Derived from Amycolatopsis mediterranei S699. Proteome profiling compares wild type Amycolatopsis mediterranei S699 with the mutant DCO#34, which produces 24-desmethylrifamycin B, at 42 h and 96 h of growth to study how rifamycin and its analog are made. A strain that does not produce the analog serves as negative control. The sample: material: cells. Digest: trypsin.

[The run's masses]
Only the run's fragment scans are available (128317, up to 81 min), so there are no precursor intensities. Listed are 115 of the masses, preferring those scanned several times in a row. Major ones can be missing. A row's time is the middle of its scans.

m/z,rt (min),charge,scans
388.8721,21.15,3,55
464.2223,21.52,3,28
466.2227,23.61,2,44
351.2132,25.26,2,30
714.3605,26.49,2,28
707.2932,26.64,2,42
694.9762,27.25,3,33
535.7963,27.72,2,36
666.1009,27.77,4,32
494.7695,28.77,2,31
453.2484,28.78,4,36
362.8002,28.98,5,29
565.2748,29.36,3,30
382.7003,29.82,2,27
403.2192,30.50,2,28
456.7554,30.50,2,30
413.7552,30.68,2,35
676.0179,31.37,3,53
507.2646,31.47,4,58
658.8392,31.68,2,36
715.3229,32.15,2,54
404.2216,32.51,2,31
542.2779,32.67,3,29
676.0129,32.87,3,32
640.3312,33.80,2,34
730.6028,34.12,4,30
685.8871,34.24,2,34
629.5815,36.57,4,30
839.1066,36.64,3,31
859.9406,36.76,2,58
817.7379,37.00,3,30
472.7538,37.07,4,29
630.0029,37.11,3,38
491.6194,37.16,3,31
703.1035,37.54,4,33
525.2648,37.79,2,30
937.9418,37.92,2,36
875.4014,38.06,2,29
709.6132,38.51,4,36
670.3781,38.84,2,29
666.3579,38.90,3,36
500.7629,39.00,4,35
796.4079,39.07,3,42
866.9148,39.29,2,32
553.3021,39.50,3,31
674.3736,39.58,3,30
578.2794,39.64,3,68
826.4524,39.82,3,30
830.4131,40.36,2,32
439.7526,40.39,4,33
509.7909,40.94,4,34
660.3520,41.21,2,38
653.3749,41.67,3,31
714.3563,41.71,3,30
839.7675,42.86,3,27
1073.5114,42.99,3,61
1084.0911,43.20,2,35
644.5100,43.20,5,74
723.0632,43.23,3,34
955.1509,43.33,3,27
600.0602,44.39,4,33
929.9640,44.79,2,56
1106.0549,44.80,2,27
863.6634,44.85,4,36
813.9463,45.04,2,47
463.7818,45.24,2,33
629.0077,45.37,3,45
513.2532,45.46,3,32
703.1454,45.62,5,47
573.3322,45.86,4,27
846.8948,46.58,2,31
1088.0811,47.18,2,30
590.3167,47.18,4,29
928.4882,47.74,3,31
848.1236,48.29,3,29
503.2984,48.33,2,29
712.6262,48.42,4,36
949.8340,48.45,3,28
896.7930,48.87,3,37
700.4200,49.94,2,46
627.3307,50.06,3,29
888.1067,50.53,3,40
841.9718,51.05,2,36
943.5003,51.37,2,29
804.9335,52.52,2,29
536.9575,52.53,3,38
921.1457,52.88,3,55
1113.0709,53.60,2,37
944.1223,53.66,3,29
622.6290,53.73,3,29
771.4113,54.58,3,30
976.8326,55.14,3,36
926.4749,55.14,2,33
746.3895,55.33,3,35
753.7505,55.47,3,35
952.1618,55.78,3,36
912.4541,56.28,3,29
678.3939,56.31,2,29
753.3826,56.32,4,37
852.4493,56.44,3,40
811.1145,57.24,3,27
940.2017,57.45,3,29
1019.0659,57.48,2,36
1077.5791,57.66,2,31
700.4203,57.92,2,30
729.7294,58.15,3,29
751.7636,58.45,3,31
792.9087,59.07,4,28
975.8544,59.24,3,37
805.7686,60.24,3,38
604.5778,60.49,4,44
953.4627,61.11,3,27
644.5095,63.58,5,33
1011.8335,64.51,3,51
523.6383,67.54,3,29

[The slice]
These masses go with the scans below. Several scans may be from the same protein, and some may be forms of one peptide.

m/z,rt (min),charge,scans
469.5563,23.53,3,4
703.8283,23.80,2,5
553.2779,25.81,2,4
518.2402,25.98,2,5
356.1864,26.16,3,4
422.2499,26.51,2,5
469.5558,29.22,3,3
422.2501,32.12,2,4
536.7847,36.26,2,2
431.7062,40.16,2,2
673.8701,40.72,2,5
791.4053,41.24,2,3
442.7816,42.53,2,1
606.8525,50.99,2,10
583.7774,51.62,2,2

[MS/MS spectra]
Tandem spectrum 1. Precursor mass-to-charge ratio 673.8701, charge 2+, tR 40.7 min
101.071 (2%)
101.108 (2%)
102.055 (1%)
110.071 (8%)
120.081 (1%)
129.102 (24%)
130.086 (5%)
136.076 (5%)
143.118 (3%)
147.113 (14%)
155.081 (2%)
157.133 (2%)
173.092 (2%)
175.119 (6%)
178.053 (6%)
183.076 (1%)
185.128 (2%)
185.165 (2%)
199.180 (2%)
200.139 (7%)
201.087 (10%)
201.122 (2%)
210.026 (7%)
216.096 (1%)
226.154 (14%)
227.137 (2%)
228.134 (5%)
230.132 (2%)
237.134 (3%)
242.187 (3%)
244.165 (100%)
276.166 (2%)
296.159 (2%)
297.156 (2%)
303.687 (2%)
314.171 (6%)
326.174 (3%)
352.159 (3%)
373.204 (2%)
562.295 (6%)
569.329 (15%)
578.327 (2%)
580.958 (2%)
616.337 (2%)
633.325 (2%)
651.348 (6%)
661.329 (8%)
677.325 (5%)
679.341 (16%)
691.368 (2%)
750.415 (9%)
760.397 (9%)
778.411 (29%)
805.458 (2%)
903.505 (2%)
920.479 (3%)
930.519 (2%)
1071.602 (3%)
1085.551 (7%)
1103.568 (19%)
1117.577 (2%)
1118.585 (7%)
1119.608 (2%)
Suggested sequence: EALLDHVPLDPK
Confidence: almost certain
Labelled peaks:
- y2, 244.165
- b7, 778.411
- y1-18, 129.102
- b10, 1103.568
- b6, 679.341
- y5, 569.329
- y2-18, 226.154
- y1, 147.113
- b2, 201.087
- b7-18, 760.397
- a7, 750.415
- imm H, 110.071
- b6-18, 661.329
- a6, 651.348
- b3, 314.171
- y1-17, 130.086
- int(DHV), 352.159
- y8, 920.479
- int(HV), 237.134
- int(AL), 185.128
- y7, 805.458
- a2, 173.092
- imm K, 101.108
- y2-17, 227.137
- int(AL-28), 157.133
- b3-18, 296.159
- b2-18, 183.076
- a1, 102.055

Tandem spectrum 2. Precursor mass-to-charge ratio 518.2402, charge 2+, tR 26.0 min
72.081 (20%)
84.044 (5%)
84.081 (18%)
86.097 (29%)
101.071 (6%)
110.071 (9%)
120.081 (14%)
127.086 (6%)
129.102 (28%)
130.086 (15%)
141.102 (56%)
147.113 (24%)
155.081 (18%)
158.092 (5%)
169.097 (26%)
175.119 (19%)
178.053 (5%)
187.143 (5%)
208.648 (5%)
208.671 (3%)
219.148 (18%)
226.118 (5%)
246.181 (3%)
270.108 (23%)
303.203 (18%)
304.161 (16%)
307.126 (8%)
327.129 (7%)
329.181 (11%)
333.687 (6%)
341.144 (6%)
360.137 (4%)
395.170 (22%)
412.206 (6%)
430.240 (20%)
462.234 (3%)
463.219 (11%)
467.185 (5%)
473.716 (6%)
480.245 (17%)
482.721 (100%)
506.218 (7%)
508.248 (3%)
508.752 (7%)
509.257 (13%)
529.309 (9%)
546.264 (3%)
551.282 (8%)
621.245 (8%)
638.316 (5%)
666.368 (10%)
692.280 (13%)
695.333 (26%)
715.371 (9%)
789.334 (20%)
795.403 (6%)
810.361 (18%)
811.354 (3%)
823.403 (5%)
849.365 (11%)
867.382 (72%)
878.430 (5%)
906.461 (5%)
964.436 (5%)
Suggested sequence: FVPADSDER
Confidence: almost certain
Labelled peaks:
- y7(2+), 395.170
- imm V, 72.081
- y7, 789.334
- y1, 175.119
- a2, 219.148
- y2, 304.161
- imm F, 120.081
- y6, 692.280
- y5, 621.245
- y4, 506.218
- imm E-18, 84.044
- y1-17, 158.092

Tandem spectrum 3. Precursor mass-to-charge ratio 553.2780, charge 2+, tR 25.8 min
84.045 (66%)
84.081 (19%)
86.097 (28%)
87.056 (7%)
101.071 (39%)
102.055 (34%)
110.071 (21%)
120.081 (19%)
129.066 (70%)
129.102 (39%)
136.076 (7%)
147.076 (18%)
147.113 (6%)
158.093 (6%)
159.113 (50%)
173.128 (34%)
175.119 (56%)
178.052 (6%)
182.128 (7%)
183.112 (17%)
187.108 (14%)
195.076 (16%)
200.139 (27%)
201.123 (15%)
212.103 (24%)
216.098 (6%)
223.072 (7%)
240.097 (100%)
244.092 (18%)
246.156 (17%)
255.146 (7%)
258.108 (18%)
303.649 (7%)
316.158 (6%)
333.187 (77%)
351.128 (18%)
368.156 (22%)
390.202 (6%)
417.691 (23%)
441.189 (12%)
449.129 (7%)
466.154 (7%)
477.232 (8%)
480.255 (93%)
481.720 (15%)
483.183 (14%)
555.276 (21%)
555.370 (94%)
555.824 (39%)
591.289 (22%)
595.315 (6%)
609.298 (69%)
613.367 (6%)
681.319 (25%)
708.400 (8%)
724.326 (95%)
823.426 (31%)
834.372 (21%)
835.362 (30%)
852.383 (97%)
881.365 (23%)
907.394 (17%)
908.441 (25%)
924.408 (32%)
Suggested sequence: TVDASGLESAR
Confidence: about even
Labelled peaks:
- y3, 333.187
- imm E-18, 84.045
- y1, 175.119
- imm E, 102.055
- a2, 173.128
- imm L/I, 86.097
- y2, 246.156
- b2-18, 183.112
- b2, 201.123
- y3-17, 316.158
- y1-17, 158.093

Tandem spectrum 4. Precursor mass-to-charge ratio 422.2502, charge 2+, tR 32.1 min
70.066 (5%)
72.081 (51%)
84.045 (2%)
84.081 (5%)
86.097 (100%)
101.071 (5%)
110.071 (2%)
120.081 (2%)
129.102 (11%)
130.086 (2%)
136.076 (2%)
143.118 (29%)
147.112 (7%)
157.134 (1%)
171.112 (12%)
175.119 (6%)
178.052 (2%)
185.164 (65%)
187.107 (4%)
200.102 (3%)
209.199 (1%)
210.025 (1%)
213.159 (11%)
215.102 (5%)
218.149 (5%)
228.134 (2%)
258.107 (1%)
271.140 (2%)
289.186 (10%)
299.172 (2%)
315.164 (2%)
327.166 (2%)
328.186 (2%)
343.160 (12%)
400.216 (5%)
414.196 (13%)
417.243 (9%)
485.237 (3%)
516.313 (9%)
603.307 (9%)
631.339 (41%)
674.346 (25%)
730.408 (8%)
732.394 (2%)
Suggested sequence: LVDVQAAK
Confidence: almost certain
Labelled peaks:
- imm L/I, 86.097
- a2, 185.164
- imm V, 72.081
- y6, 631.339
- int(DVQA), 414.196
- int(DVQ), 343.160
- y1-18, 129.102
- b2, 213.159
- y3, 289.186
- y4, 417.243
- y5, 516.313
- y7, 730.408
- y1, 147.112
- imm K-17, 84.081
- int(VD), 215.102
- imm Q, 101.071
- y2, 218.149
- y4-17, 400.216
- int(VD-28), 187.107
- int(QA), 200.102
- y1-17, 130.086
- imm Q-17, 84.045
- b3, 328.186
- int(VQ), 228.134
- int(QAA), 271.140
- int(VQA), 299.172

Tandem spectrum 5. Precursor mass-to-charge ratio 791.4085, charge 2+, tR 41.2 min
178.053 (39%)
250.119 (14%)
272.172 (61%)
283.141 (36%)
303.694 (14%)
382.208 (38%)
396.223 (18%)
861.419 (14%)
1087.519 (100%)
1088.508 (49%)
Suggested sequence: LPGGAVPEAWQETAR
Confidence: about even
Labelled peaks:
- y9, 1087.519
- int(PGGAV), 382.208
- int(PGGA), 283.141
- b5, 396.223
- y7, 861.419

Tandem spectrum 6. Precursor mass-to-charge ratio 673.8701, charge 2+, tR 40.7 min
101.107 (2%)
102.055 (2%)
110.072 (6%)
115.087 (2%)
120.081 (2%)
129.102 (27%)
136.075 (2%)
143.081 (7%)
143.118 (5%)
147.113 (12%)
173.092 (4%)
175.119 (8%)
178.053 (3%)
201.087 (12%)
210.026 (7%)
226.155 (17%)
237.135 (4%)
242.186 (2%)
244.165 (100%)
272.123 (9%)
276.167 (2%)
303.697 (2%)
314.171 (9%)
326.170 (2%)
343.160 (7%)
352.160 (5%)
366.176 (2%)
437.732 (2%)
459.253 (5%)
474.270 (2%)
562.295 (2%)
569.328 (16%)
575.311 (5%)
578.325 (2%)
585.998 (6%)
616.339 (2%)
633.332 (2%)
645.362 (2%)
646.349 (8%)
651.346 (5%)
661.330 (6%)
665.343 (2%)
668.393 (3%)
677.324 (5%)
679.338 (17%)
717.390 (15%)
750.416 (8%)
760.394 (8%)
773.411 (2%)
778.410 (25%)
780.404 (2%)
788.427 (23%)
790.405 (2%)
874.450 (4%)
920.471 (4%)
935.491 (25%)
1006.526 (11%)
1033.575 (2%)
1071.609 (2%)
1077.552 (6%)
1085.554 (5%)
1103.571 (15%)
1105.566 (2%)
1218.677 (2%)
The same precursor as scan 1 and at about the same time. Recurring here: that scan's b3, b6, b7, b10, y1, y2, y5 and y8.
Suggested sequence: EALLDHVPLDPK
Confidence: almost certain
Labelled peaks:
- y2, 244.165
- y1-18, 129.102
- b7, 778.410
- y7-17, 788.427
- y2-18, 226.155
- b6, 679.338
- y5, 569.328
- b10, 1103.571
- y1, 147.113
- b2, 201.087
- b3, 314.171
- a7, 750.416
- b7-18, 760.394
- imm H, 110.072
- b6-18, 661.330
- a6, 651.346
- int(DHV), 352.160
- b10-18, 1085.554
- int(HV), 237.135
- y8, 920.471
- a2, 173.092
- y6, 668.393
- y9, 1033.575
- a1, 102.055
- int(PLD), 326.170
- imm K, 101.107
- int(LDH), 366.176
Likely also present: AAEAAFAAATGLER (2+, m/z 674.85): b2 143.081, y1 175.119, b3 272.123, b4 343.160, y4 474.270, y5 575.311, y6 646.349, y7 717.390, y9 935.491, y10 1006.526

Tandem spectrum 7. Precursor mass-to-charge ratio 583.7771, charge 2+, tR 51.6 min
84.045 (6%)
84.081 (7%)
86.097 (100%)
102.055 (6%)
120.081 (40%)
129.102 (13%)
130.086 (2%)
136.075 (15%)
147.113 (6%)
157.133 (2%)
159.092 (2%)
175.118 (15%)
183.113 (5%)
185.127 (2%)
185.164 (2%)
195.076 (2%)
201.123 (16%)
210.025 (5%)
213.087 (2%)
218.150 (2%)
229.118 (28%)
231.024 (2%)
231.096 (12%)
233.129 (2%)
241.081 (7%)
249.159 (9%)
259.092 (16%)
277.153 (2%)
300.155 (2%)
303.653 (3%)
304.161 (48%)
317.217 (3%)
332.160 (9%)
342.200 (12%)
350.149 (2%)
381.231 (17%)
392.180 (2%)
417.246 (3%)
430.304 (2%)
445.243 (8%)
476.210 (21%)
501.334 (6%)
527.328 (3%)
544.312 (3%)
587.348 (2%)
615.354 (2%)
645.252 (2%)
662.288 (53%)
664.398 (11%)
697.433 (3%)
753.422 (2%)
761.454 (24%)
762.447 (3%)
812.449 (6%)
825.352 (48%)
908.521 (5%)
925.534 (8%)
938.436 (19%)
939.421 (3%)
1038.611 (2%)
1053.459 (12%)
Suggested sequence: LDIYWGDER
Confidence: almost certain
Labelled peaks:
- imm L/I, 86.097
- y5, 662.288
- y2, 304.161
- y6, 825.352
- b2, 229.118
- y4, 476.210
- y7, 938.436
- a2, 201.123
- imm Y, 136.075
- y1, 175.118
- b3, 342.200
- y8, 1053.459
- int(IY-28), 249.159
- imm E-18, 84.045
- imm E, 102.055
- imm W, 159.092
- int(IY), 277.153
- int(YW), 350.149
- int(DIY), 392.180
Likely also present: EEFPYAIVAK (2+, m/z 583.81): y1 147.113, y2 218.150, b2 259.092, y3 317.217, y4 430.304, y6 664.398, y7 761.454, y8 908.521

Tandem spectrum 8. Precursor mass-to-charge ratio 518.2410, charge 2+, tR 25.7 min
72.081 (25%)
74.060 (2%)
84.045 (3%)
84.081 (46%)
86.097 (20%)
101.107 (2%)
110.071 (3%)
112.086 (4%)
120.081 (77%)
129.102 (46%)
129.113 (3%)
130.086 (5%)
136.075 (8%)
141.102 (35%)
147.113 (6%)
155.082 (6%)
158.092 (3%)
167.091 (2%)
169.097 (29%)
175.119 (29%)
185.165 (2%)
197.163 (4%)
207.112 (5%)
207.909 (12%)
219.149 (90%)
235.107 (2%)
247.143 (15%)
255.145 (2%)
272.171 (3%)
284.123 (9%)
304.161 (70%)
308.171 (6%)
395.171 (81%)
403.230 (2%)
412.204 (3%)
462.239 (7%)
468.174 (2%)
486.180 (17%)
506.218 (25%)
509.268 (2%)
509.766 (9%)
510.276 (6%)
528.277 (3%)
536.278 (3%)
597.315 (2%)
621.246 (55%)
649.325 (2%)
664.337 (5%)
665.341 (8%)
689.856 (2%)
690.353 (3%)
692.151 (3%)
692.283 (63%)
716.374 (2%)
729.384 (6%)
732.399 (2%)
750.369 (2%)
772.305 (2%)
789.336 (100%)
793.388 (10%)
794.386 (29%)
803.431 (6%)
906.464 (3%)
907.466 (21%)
Same precursor as scan 2 and at about the same time. Recurring here: scan 2's y1, y2, y4, y5, y6, y7 and y7(2+).
Suggested sequence: FVPADSDER
Confidence: almost certain
Labelled peaks:
- y7, 789.336
- a2, 219.149
- y7(2+), 395.171
- imm F, 120.081
- y2, 304.161
- y6, 692.283
- y5, 621.246
- int(PA-28), 141.102
- y1, 175.119
- int(PA), 169.097
- imm V, 72.081
- y4, 506.218
- int(PADSD), 486.180
- b2, 247.143
- int(PAD), 284.123
- imm R-17, 112.086
- y1-17, 158.092
- imm R, 129.113
- imm E-18, 84.045
- y7-17, 772.305

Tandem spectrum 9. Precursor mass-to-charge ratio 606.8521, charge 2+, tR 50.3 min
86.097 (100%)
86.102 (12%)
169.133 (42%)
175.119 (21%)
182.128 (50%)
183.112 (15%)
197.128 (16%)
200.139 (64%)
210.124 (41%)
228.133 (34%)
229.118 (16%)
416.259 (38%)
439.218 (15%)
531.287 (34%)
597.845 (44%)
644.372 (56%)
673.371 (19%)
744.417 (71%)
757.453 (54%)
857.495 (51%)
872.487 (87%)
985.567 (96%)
Suggested sequence: QVIDLLDQIR
Confidence: almost certain
Labelled peaks:
- imm L/I, 86.097
- y8, 985.567
- y7, 872.487
- a2, 200.139
- y5, 644.372
- y6, 757.453
- precursor-18(2+), 597.845
- b2-18, 210.124
- y3, 416.259
- y4, 531.287
- b2, 228.133
- y1, 175.119
- int(ID), 229.118
- b4-17, 439.218

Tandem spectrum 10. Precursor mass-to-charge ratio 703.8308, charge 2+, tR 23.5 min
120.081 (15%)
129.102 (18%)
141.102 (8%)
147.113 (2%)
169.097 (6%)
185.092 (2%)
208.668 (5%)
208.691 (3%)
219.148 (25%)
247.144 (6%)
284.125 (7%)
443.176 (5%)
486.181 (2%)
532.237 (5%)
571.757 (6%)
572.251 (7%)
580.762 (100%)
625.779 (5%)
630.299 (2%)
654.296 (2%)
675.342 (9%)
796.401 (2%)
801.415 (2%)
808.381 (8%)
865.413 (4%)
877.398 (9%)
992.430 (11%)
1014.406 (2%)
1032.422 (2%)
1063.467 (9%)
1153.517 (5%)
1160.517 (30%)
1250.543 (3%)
Compared with scan 8, the neutral mass is about 371.18 Da heavier. The peaks in common include scan 8's b2. Moved by the same mass: that scan's y2 to 675.342 (y5 here), y4 to 877.398 (y7 here), y5 to 992.430 (y8 here), y6 to 1063.467 (y9 here), y7 to 1160.517 (y10 here).
Suggested sequence: FVPADSDERNEK
Confidence: almost certain
Labelled peaks:
- y10(2+), 580.762
- y10, 1160.517
- a2, 219.148
- y1-18, 129.102
- imm F, 120.081
- y8, 992.430
- y7, 877.398
- y9, 1063.467
- y5, 675.342
- int(PA-28), 141.102
- y10-17(2+), 572.251
- int(PAD), 284.125
- b2, 247.144
- int(PA), 169.097
- y10-18(2+), 571.757
- y9(2+), 532.237
- y11(2+), 630.299
- int(PADSD), 486.181
- y1, 147.113

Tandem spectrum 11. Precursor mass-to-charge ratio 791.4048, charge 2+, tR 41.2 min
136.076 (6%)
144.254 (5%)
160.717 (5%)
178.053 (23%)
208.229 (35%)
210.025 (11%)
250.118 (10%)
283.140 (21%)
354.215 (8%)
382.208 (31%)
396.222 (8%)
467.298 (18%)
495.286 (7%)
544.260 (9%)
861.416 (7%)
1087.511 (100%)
Suggested sequence: LPGGAVPEAWQETAR
Confidence: about even
Labelled peaks:
- y9, 1087.511
- int(PGGAV), 382.208
- int(PGGA), 283.140
- a6, 467.298
- y9(2+), 544.260
- b5, 396.222
- b6, 495.286
- y7, 861.416

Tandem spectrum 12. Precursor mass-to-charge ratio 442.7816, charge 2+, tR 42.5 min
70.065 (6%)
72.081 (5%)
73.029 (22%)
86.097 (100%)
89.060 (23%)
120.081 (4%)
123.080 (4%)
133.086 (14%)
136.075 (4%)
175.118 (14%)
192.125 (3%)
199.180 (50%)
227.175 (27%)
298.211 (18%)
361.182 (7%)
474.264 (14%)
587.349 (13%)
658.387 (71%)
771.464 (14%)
Suggested sequence: ILALLGER
Confidence: almost certain
Labelled peaks:
- imm L/I, 86.097
- y6, 658.387
- a2, 199.180
- b2, 227.175
- b3, 298.211
- y4, 474.264
- y7, 771.464
- y1, 175.118
- y5, 587.349
- y3, 361.182

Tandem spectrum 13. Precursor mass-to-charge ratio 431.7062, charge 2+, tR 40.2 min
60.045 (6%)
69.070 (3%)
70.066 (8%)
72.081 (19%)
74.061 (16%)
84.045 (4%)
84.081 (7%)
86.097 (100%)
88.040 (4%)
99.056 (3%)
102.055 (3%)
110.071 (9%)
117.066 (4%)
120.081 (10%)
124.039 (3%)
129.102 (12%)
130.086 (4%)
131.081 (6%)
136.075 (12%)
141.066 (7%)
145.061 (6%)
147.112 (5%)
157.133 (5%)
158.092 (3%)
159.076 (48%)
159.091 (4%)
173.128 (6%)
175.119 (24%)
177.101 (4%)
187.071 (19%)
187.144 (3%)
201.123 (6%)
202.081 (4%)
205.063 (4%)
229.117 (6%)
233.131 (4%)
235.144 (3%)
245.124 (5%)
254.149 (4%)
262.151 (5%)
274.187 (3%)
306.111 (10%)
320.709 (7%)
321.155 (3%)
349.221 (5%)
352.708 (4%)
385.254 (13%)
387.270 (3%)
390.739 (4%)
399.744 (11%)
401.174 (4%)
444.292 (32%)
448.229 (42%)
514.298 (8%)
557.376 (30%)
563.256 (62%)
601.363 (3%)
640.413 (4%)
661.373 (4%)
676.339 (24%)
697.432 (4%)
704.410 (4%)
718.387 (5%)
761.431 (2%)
Suggested sequence: DAIDWSR
Confidence: almost certain
Labelled peaks:
- imm L/I, 86.097
- y4, 563.256
- a2, 159.076
- y3, 448.229
- y1, 175.119
- y5, 676.339
- b2, 187.071
- imm S, 60.045
- int(ID), 229.117
- int(ID-28), 201.123
- y2, 262.151
- y2-17, 245.124
- a1, 88.040
- imm W, 159.091
- y1-17, 158.092
Likely also present: TGM[Oxidation]LGLVR (2+, m/z 431.74): y2 274.187, b3 306.111, y3 387.270, y4 444.292, y5 557.376, y6 704.410, y7 761.431

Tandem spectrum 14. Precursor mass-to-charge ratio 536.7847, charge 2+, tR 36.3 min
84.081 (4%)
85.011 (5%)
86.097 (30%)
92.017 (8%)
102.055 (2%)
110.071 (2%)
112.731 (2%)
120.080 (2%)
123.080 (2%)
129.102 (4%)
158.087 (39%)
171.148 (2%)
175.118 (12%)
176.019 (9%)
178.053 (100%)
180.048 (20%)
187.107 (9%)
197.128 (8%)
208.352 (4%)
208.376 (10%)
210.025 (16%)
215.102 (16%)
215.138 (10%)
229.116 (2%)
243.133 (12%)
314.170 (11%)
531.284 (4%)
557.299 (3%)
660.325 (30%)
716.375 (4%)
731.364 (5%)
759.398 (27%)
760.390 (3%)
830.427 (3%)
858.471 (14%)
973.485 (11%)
Suggested sequence: VDVVEQLDR
Confidence: almost certain
Labelled peaks:
- imm L/I, 86.097
- y5, 660.325
- y6, 759.398
- b2, 215.102
- y7, 858.471
- y1, 175.118
- y8, 973.485
- b3, 314.170
- a2, 187.107
- y4, 531.284
- imm E, 102.055

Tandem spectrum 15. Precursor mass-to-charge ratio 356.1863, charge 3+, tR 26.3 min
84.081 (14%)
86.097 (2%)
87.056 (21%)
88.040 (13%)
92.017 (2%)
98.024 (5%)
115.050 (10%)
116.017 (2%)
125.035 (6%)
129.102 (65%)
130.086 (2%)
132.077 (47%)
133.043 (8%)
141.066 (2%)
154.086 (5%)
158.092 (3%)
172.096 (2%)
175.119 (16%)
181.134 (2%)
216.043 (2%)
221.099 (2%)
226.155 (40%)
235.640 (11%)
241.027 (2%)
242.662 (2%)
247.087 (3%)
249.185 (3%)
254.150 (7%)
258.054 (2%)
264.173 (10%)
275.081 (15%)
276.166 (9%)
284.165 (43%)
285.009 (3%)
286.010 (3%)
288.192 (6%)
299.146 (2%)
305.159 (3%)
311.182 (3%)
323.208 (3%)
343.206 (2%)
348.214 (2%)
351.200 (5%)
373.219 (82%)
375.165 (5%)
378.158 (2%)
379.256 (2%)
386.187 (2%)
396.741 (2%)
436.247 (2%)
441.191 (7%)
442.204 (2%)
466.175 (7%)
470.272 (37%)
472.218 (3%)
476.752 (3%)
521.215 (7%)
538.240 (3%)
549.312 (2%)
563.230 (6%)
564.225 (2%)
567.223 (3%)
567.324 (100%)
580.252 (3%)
Suggested sequence: NC[Carbamidomethyl]PKPPPTR
Confidence: almost certain
Labelled peaks:
- y5, 567.324
- y3, 373.219
- y5(2+), 284.165
- int(PK), 226.155
- y4, 470.272
- a1, 87.056
- y1, 175.119
- b2, 275.081
- imm K-17, 84.081
- y4(2+), 235.640
- y2, 276.166
- imm C(cam), 133.043
- y8(2+), 476.752
- int(PKP), 323.208
- y1-17, 158.092
- b5-17, 580.252
- a2, 247.087
- y7(2+), 396.741
- y6(2+), 348.214
- b2-17, 258.054
- y5-18, 549.312
- int(C[Carbamidomethyl]PK), 386.187
- b5(2+), 299.146

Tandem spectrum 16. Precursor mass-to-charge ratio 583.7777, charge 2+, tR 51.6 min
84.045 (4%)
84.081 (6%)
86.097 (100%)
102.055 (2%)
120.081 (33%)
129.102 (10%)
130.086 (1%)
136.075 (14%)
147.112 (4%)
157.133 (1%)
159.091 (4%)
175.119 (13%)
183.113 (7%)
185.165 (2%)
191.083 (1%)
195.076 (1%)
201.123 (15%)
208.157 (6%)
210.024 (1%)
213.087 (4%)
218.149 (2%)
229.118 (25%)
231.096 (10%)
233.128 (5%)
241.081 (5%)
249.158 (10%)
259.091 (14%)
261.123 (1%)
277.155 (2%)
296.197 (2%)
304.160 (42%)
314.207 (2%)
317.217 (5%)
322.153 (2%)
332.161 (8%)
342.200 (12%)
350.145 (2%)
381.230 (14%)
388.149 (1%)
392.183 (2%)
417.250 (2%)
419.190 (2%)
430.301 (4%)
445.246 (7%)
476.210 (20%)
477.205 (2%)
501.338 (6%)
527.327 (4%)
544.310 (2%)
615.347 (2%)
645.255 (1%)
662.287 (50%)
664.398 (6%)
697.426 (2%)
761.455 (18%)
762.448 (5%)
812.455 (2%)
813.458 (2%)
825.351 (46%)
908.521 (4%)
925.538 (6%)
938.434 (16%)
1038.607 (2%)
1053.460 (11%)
Same precursor as scan 7 and at about the same time. The peaks in common include that scan's b3, y1, y2, y4, y5, y6, y7 and y8.
Suggested sequence: LDIYWGDER
Confidence: almost certain
Labelled peaks:
- imm L/I, 86.097
- y5, 662.287
- y6, 825.351
- y2, 304.160
- b2, 229.118
- y4, 476.210
- y7, 938.434
- a2, 201.123
- imm Y, 136.075
- y1, 175.119
- b3, 342.200
- y8, 1053.460
- int(IY-28), 249.158
- imm W, 159.091
- imm E-18, 84.045
- imm E, 102.055
- a3, 314.207
- int(IY), 277.155
- y3, 419.190
- int(DIY), 392.183
- y5-17, 645.255
Likely also present: EEFPYAIVAK (2+, m/z 583.81): y1 147.112, y2 218.149, b2 259.091, y3 317.217, y4 430.301, y5 501.338, y6 664.398, y7 761.455, y8 908.521

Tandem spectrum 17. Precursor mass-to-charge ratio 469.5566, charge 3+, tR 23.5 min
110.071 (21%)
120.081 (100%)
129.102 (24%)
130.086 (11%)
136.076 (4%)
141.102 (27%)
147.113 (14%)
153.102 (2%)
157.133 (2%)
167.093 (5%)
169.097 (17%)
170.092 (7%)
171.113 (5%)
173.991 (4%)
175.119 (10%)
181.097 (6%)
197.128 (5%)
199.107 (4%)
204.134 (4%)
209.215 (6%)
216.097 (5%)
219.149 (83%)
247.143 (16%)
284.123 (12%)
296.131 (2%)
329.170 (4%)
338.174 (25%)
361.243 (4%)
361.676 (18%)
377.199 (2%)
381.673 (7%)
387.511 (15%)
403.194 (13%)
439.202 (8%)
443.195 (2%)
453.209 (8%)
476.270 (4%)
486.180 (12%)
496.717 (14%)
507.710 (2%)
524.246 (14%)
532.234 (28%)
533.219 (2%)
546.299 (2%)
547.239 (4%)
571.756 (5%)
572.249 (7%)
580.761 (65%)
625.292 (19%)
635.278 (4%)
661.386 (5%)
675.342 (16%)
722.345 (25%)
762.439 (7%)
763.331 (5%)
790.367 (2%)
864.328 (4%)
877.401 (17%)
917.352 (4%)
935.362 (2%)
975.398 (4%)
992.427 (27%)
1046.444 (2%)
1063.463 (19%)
The same neutral mass as scan 10, at another charge and at about the same time. Recurring here: scan 10's b2, y1, y5, y7, y8, y9, y9(2+) and y10(2+).
Suggested sequence: FVPADSDERNEK
Confidence: almost certain
Labelled peaks:
- imm F, 120.081
- a2, 219.149
- y10(2+), 580.761
- y9(2+), 532.234
- int(PA-28), 141.102
- y8, 992.427
- y5(2+), 338.174
- y1-18, 129.102
- y9, 1063.463
- int(PA), 169.097
- y7, 877.401
- b2, 247.143
- y5, 675.342
- y10(3+), 387.511
- y1, 147.113
- y8(2+), 496.717
- int(PADSD), 486.180
- int(PAD), 284.123
- y1-17, 130.086
- y7(2+), 439.202
- y10-17(2+), 572.249
- y10-18(2+), 571.756
- int(VP), 197.128
- y8-17, 975.398
- y5-18(2+), 329.170
- y4, 546.299
- y6, 790.367
- y9-17, 1046.444
Likely also present: GGTPTAYDR (2+, m/z 469.22): y1 175.119, b3 216.097, y3 453.209, y4 524.246, y5 625.292, y6 722.345

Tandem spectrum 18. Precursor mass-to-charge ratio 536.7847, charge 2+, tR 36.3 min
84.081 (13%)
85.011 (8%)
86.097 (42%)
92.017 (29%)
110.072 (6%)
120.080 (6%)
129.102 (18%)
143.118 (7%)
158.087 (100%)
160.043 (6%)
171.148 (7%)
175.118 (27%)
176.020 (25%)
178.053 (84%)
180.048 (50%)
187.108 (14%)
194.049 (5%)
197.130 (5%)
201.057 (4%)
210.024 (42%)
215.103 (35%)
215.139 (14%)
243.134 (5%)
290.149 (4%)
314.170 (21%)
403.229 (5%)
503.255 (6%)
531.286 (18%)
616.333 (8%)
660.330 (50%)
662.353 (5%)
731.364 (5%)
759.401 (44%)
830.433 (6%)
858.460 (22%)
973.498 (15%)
Same precursor as scan 14 and at about the same time. Recurring here: scan 14's b2, b3, y1, y4, y5, y6, y7 and y8.
Suggested sequence: VDVVEQLDR
Confidence: almost certain
Labelled peaks:
- y5, 660.330
- y6, 759.401
- imm L/I, 86.097
- b2, 215.103
- y1, 175.118
- y7, 858.460
- b3, 314.170
- y4, 531.286
- y8, 973.498
- a2, 187.108
- y3, 403.229
- y2, 290.149

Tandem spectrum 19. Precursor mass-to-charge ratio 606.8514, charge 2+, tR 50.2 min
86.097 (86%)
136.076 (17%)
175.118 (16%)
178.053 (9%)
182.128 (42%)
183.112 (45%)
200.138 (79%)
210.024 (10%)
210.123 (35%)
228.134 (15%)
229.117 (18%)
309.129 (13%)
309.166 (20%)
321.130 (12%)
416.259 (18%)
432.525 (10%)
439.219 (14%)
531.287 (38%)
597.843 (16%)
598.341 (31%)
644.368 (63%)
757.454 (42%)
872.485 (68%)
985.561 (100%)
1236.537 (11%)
Same precursor as scan 9 and at about the same time. The peaks in common include that scan's b2, y1, y3, y4, y5, y6, y7 and y8.
Suggested sequence: QVIDLLDQIR
Confidence: almost certain
Labelled peaks:
- y8, 985.561
- imm L/I, 86.097
- a2, 200.138
- y7, 872.485
- y5, 644.368
- y6, 757.454
- y4, 531.287
- b2-18, 210.123
- precursor-17(2+), 598.341
- int(ID), 229.117
- y3, 416.259
- y1, 175.118
- precursor-18(2+), 597.843
- b2, 228.134
- b4-17, 439.219

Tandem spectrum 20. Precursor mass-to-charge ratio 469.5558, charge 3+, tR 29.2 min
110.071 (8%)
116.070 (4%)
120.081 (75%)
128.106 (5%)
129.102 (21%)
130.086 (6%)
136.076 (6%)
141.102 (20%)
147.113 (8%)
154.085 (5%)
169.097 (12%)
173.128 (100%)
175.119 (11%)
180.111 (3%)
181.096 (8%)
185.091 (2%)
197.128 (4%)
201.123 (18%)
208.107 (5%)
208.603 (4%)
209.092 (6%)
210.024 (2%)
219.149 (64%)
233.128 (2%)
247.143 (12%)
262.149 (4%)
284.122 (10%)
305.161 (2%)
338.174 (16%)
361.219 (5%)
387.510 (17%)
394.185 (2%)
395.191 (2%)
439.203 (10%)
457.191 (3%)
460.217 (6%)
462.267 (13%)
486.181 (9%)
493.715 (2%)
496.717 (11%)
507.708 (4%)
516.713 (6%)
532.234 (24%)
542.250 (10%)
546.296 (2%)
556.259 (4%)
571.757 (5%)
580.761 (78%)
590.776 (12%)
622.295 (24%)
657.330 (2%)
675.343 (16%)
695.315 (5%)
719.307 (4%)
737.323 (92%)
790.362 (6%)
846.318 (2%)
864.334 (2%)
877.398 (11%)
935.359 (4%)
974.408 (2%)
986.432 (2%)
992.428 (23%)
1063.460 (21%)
Same neutral mass as scan 10, in a different charge state, but 6 min later. The peaks in common include scan 10's b2, y1, y5, y7, y8, y9, y9(2+) and y10(2+).
Suggested sequence: FVPADSDERNEK
Confidence: almost certain
Labelled peaks:
- y10(2+), 580.761
- imm F, 120.081
- a2, 219.149
- y9(2+), 532.234
- y8, 992.428
- y1-18, 129.102
- y9, 1063.460
- int(PA-28), 141.102
- y10(3+), 387.510
- y5(2+), 338.174
- y5, 675.343
- int(PA), 169.097
- b2, 247.143
- y8(2+), 496.717
- y7, 877.398
- int(PAD), 284.122
- y7(2+), 439.203
- int(PADSD), 486.181
- y1, 147.113
- y1-17, 130.086
- y6, 790.362
- y10-18(2+), 571.757
- int(VP), 197.128
- y5-18, 657.330
- y8-18, 974.408
- y4, 546.296

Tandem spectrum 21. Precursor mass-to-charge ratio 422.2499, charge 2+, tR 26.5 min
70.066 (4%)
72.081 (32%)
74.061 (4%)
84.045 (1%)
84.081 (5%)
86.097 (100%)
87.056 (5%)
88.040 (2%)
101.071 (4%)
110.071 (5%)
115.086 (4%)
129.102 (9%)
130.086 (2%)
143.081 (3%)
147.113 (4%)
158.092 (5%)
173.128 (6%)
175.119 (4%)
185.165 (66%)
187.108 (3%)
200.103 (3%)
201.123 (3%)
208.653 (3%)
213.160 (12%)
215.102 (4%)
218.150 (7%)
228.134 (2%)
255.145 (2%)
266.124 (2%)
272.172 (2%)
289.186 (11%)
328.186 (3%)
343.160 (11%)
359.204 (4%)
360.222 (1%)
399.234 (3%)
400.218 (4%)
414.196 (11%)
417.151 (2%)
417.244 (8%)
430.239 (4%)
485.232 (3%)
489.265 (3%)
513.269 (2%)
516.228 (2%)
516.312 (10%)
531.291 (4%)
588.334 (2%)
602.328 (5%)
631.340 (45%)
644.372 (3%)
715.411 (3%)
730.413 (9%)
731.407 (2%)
The same precursor as scan 4, but 6 min earlier. Recurring here: scan 4's b3, y1, y2, y3, y4, y5, y6 and y7.
Suggested sequence: LVDVQAAK
Confidence: almost certain
Labelled peaks:
- imm L/I, 86.097
- a2, 185.165
- y6, 631.340
- imm V, 72.081
- b2, 213.160
- int(DVQ), 343.160
- y3, 289.186
- int(DVQA), 414.196
- y5, 516.312
- y7, 730.413
- y1-18, 129.102
- y4, 417.244
- y2, 218.150
- imm K-17, 84.081
- imm Q, 101.071
- y1, 147.113
- int(VD), 215.102
- y4-17, 400.218
- int(AA-28), 115.086
- int(AA), 143.081
- int(VD-28), 187.108
- b3, 328.186
- y4-18, 399.234
- y2-17, 201.123
- int(QA), 200.103
- y1-17, 130.086
- imm D, 88.040
- int(VQ), 228.134
- imm Q-17, 84.045

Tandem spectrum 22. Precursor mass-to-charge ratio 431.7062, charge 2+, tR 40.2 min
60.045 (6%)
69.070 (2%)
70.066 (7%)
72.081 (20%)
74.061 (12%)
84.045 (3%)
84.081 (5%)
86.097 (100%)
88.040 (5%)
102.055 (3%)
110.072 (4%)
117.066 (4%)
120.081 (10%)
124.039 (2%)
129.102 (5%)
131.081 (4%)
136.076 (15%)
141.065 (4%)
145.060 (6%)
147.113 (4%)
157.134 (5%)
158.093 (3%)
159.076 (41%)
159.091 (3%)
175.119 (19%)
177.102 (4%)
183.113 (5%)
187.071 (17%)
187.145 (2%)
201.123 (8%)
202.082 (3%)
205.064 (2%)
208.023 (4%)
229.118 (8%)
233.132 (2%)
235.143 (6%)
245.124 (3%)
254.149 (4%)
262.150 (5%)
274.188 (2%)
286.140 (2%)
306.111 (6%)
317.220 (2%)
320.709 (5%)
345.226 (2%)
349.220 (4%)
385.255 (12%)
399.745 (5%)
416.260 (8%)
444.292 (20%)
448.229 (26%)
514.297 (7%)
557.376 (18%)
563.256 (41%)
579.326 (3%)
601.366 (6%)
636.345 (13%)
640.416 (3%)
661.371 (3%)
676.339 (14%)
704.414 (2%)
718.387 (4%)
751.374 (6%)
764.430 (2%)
The same precursor as scan 13 and at about the same time. Recurring here: that scan's b2, y1, y2, y3, y4 and y5.
Suggested sequence: DAIDWSR
Confidence: almost certain
Labelled peaks:
- imm L/I, 86.097
- a2, 159.076
- y4, 563.256
- y3, 448.229
- y1, 175.119
- b2, 187.071
- y5, 676.339
- int(ID-28), 201.123
- int(ID), 229.118
- imm S, 60.045
- y2, 262.150
- a1, 88.040
- y2-17, 245.124
- imm W, 159.091
- y1-17, 158.093
Likely also present: TGM[Oxidation]LGLVR (2+, m/z 431.74): y2 274.188, b3 306.111, y4 444.292, y5 557.376, y6 704.414

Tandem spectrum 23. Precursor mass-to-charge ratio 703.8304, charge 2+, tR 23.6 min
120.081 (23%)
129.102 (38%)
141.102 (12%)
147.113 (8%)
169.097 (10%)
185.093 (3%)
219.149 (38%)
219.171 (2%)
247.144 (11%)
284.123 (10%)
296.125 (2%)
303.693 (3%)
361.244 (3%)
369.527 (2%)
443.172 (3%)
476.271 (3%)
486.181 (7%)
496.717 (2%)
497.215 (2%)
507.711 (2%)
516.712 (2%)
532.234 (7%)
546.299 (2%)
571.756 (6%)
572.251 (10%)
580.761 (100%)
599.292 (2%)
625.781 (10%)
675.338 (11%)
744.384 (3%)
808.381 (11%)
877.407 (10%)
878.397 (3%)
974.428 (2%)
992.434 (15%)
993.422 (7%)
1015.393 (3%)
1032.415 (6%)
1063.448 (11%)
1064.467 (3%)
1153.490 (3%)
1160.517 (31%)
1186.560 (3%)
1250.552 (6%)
The same neutral mass as scan 20, in a different charge state, but 6 min earlier. The peaks in common include scan 20's y1, y4, y5, y7, y8, y8(2+), y9(2+) and y10(2+).
Suggested sequence: FVPADSDERNEK
Confidence: almost certain
Labelled peaks:
- y10(2+), 580.761
- y1-18, 129.102
- a2, 219.149
- y10, 1160.517
- imm F, 120.081
- y8, 992.434
- int(PA-28), 141.102
- y5, 675.338
- b2, 247.144
- int(PAD), 284.123
- y7, 877.407
- y10-17(2+), 572.251
- int(PA), 169.097
- y1, 147.113
- y9(2+), 532.234
- int(PADSD), 486.181
- y10-18(2+), 571.756
- y4, 546.299
- y8(2+) isotope, 497.215
- y8-18, 974.428
- y8(2+), 496.717

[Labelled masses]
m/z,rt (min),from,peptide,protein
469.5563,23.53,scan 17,FVPADSDERNEK,pgl
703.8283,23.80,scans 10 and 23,FVPADSDERNEK,pgl
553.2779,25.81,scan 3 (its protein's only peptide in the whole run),TVDASGLESAR (only a guess),"GntR family transcriptional regulator (A0A9R0UD80), if the peptide is right (rests on one peptide)"
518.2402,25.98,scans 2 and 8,FVPADSDER,pgl
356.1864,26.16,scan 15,NC[Carbamidomethyl]PKPPPTR,pgl
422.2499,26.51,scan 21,LVDVQAAK,pgl
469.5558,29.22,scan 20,FVPADSDERNEK,pgl
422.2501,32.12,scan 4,LVDVQAAK,pgl
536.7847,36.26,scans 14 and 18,VDVVEQLDR,ATP-dependent RNA helicase HelY (A0A9R0NZF9)
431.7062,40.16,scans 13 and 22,DAIDWSR,pgl
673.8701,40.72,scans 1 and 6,EALLDHVPLDPK,pgl
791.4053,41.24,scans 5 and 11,LPGGAVPEAWQETAR (uncertain),"ATP-dependent RNA helicase HelY (A0A9R0NZF9), if the peptide is right"
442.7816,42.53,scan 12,ILALLGER,ATP-dependent RNA helicase HelY (A0A9R0NZF9)
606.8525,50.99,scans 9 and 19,QVIDLLDQIR,ATP-dependent RNA helicase HelY (A0A9R0NZF9)
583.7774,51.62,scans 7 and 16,LDIYWGDER,pgl

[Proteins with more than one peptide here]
- Scans 1, 2, 4, 6, 7, 8, 10, 13, 15, 16, 17, 20, 21, 22 and 23: 7 peptides of 6-phosphogluconolactonase (pgl, A0A9R0U877). These scans cover residues 27-34, 61-88, 92-103 and 180-188 of its 259 residues.
- Scans 9, 12, 14, 18 and 19: 3 peptides of ATP-dependent RNA helicase HelY (RAM_24830, A0A9R0NZF9). These scans cover residues 283-291, 732-739 and 904-913 of its 943 residues. Scans 5 and 11 may belong here too.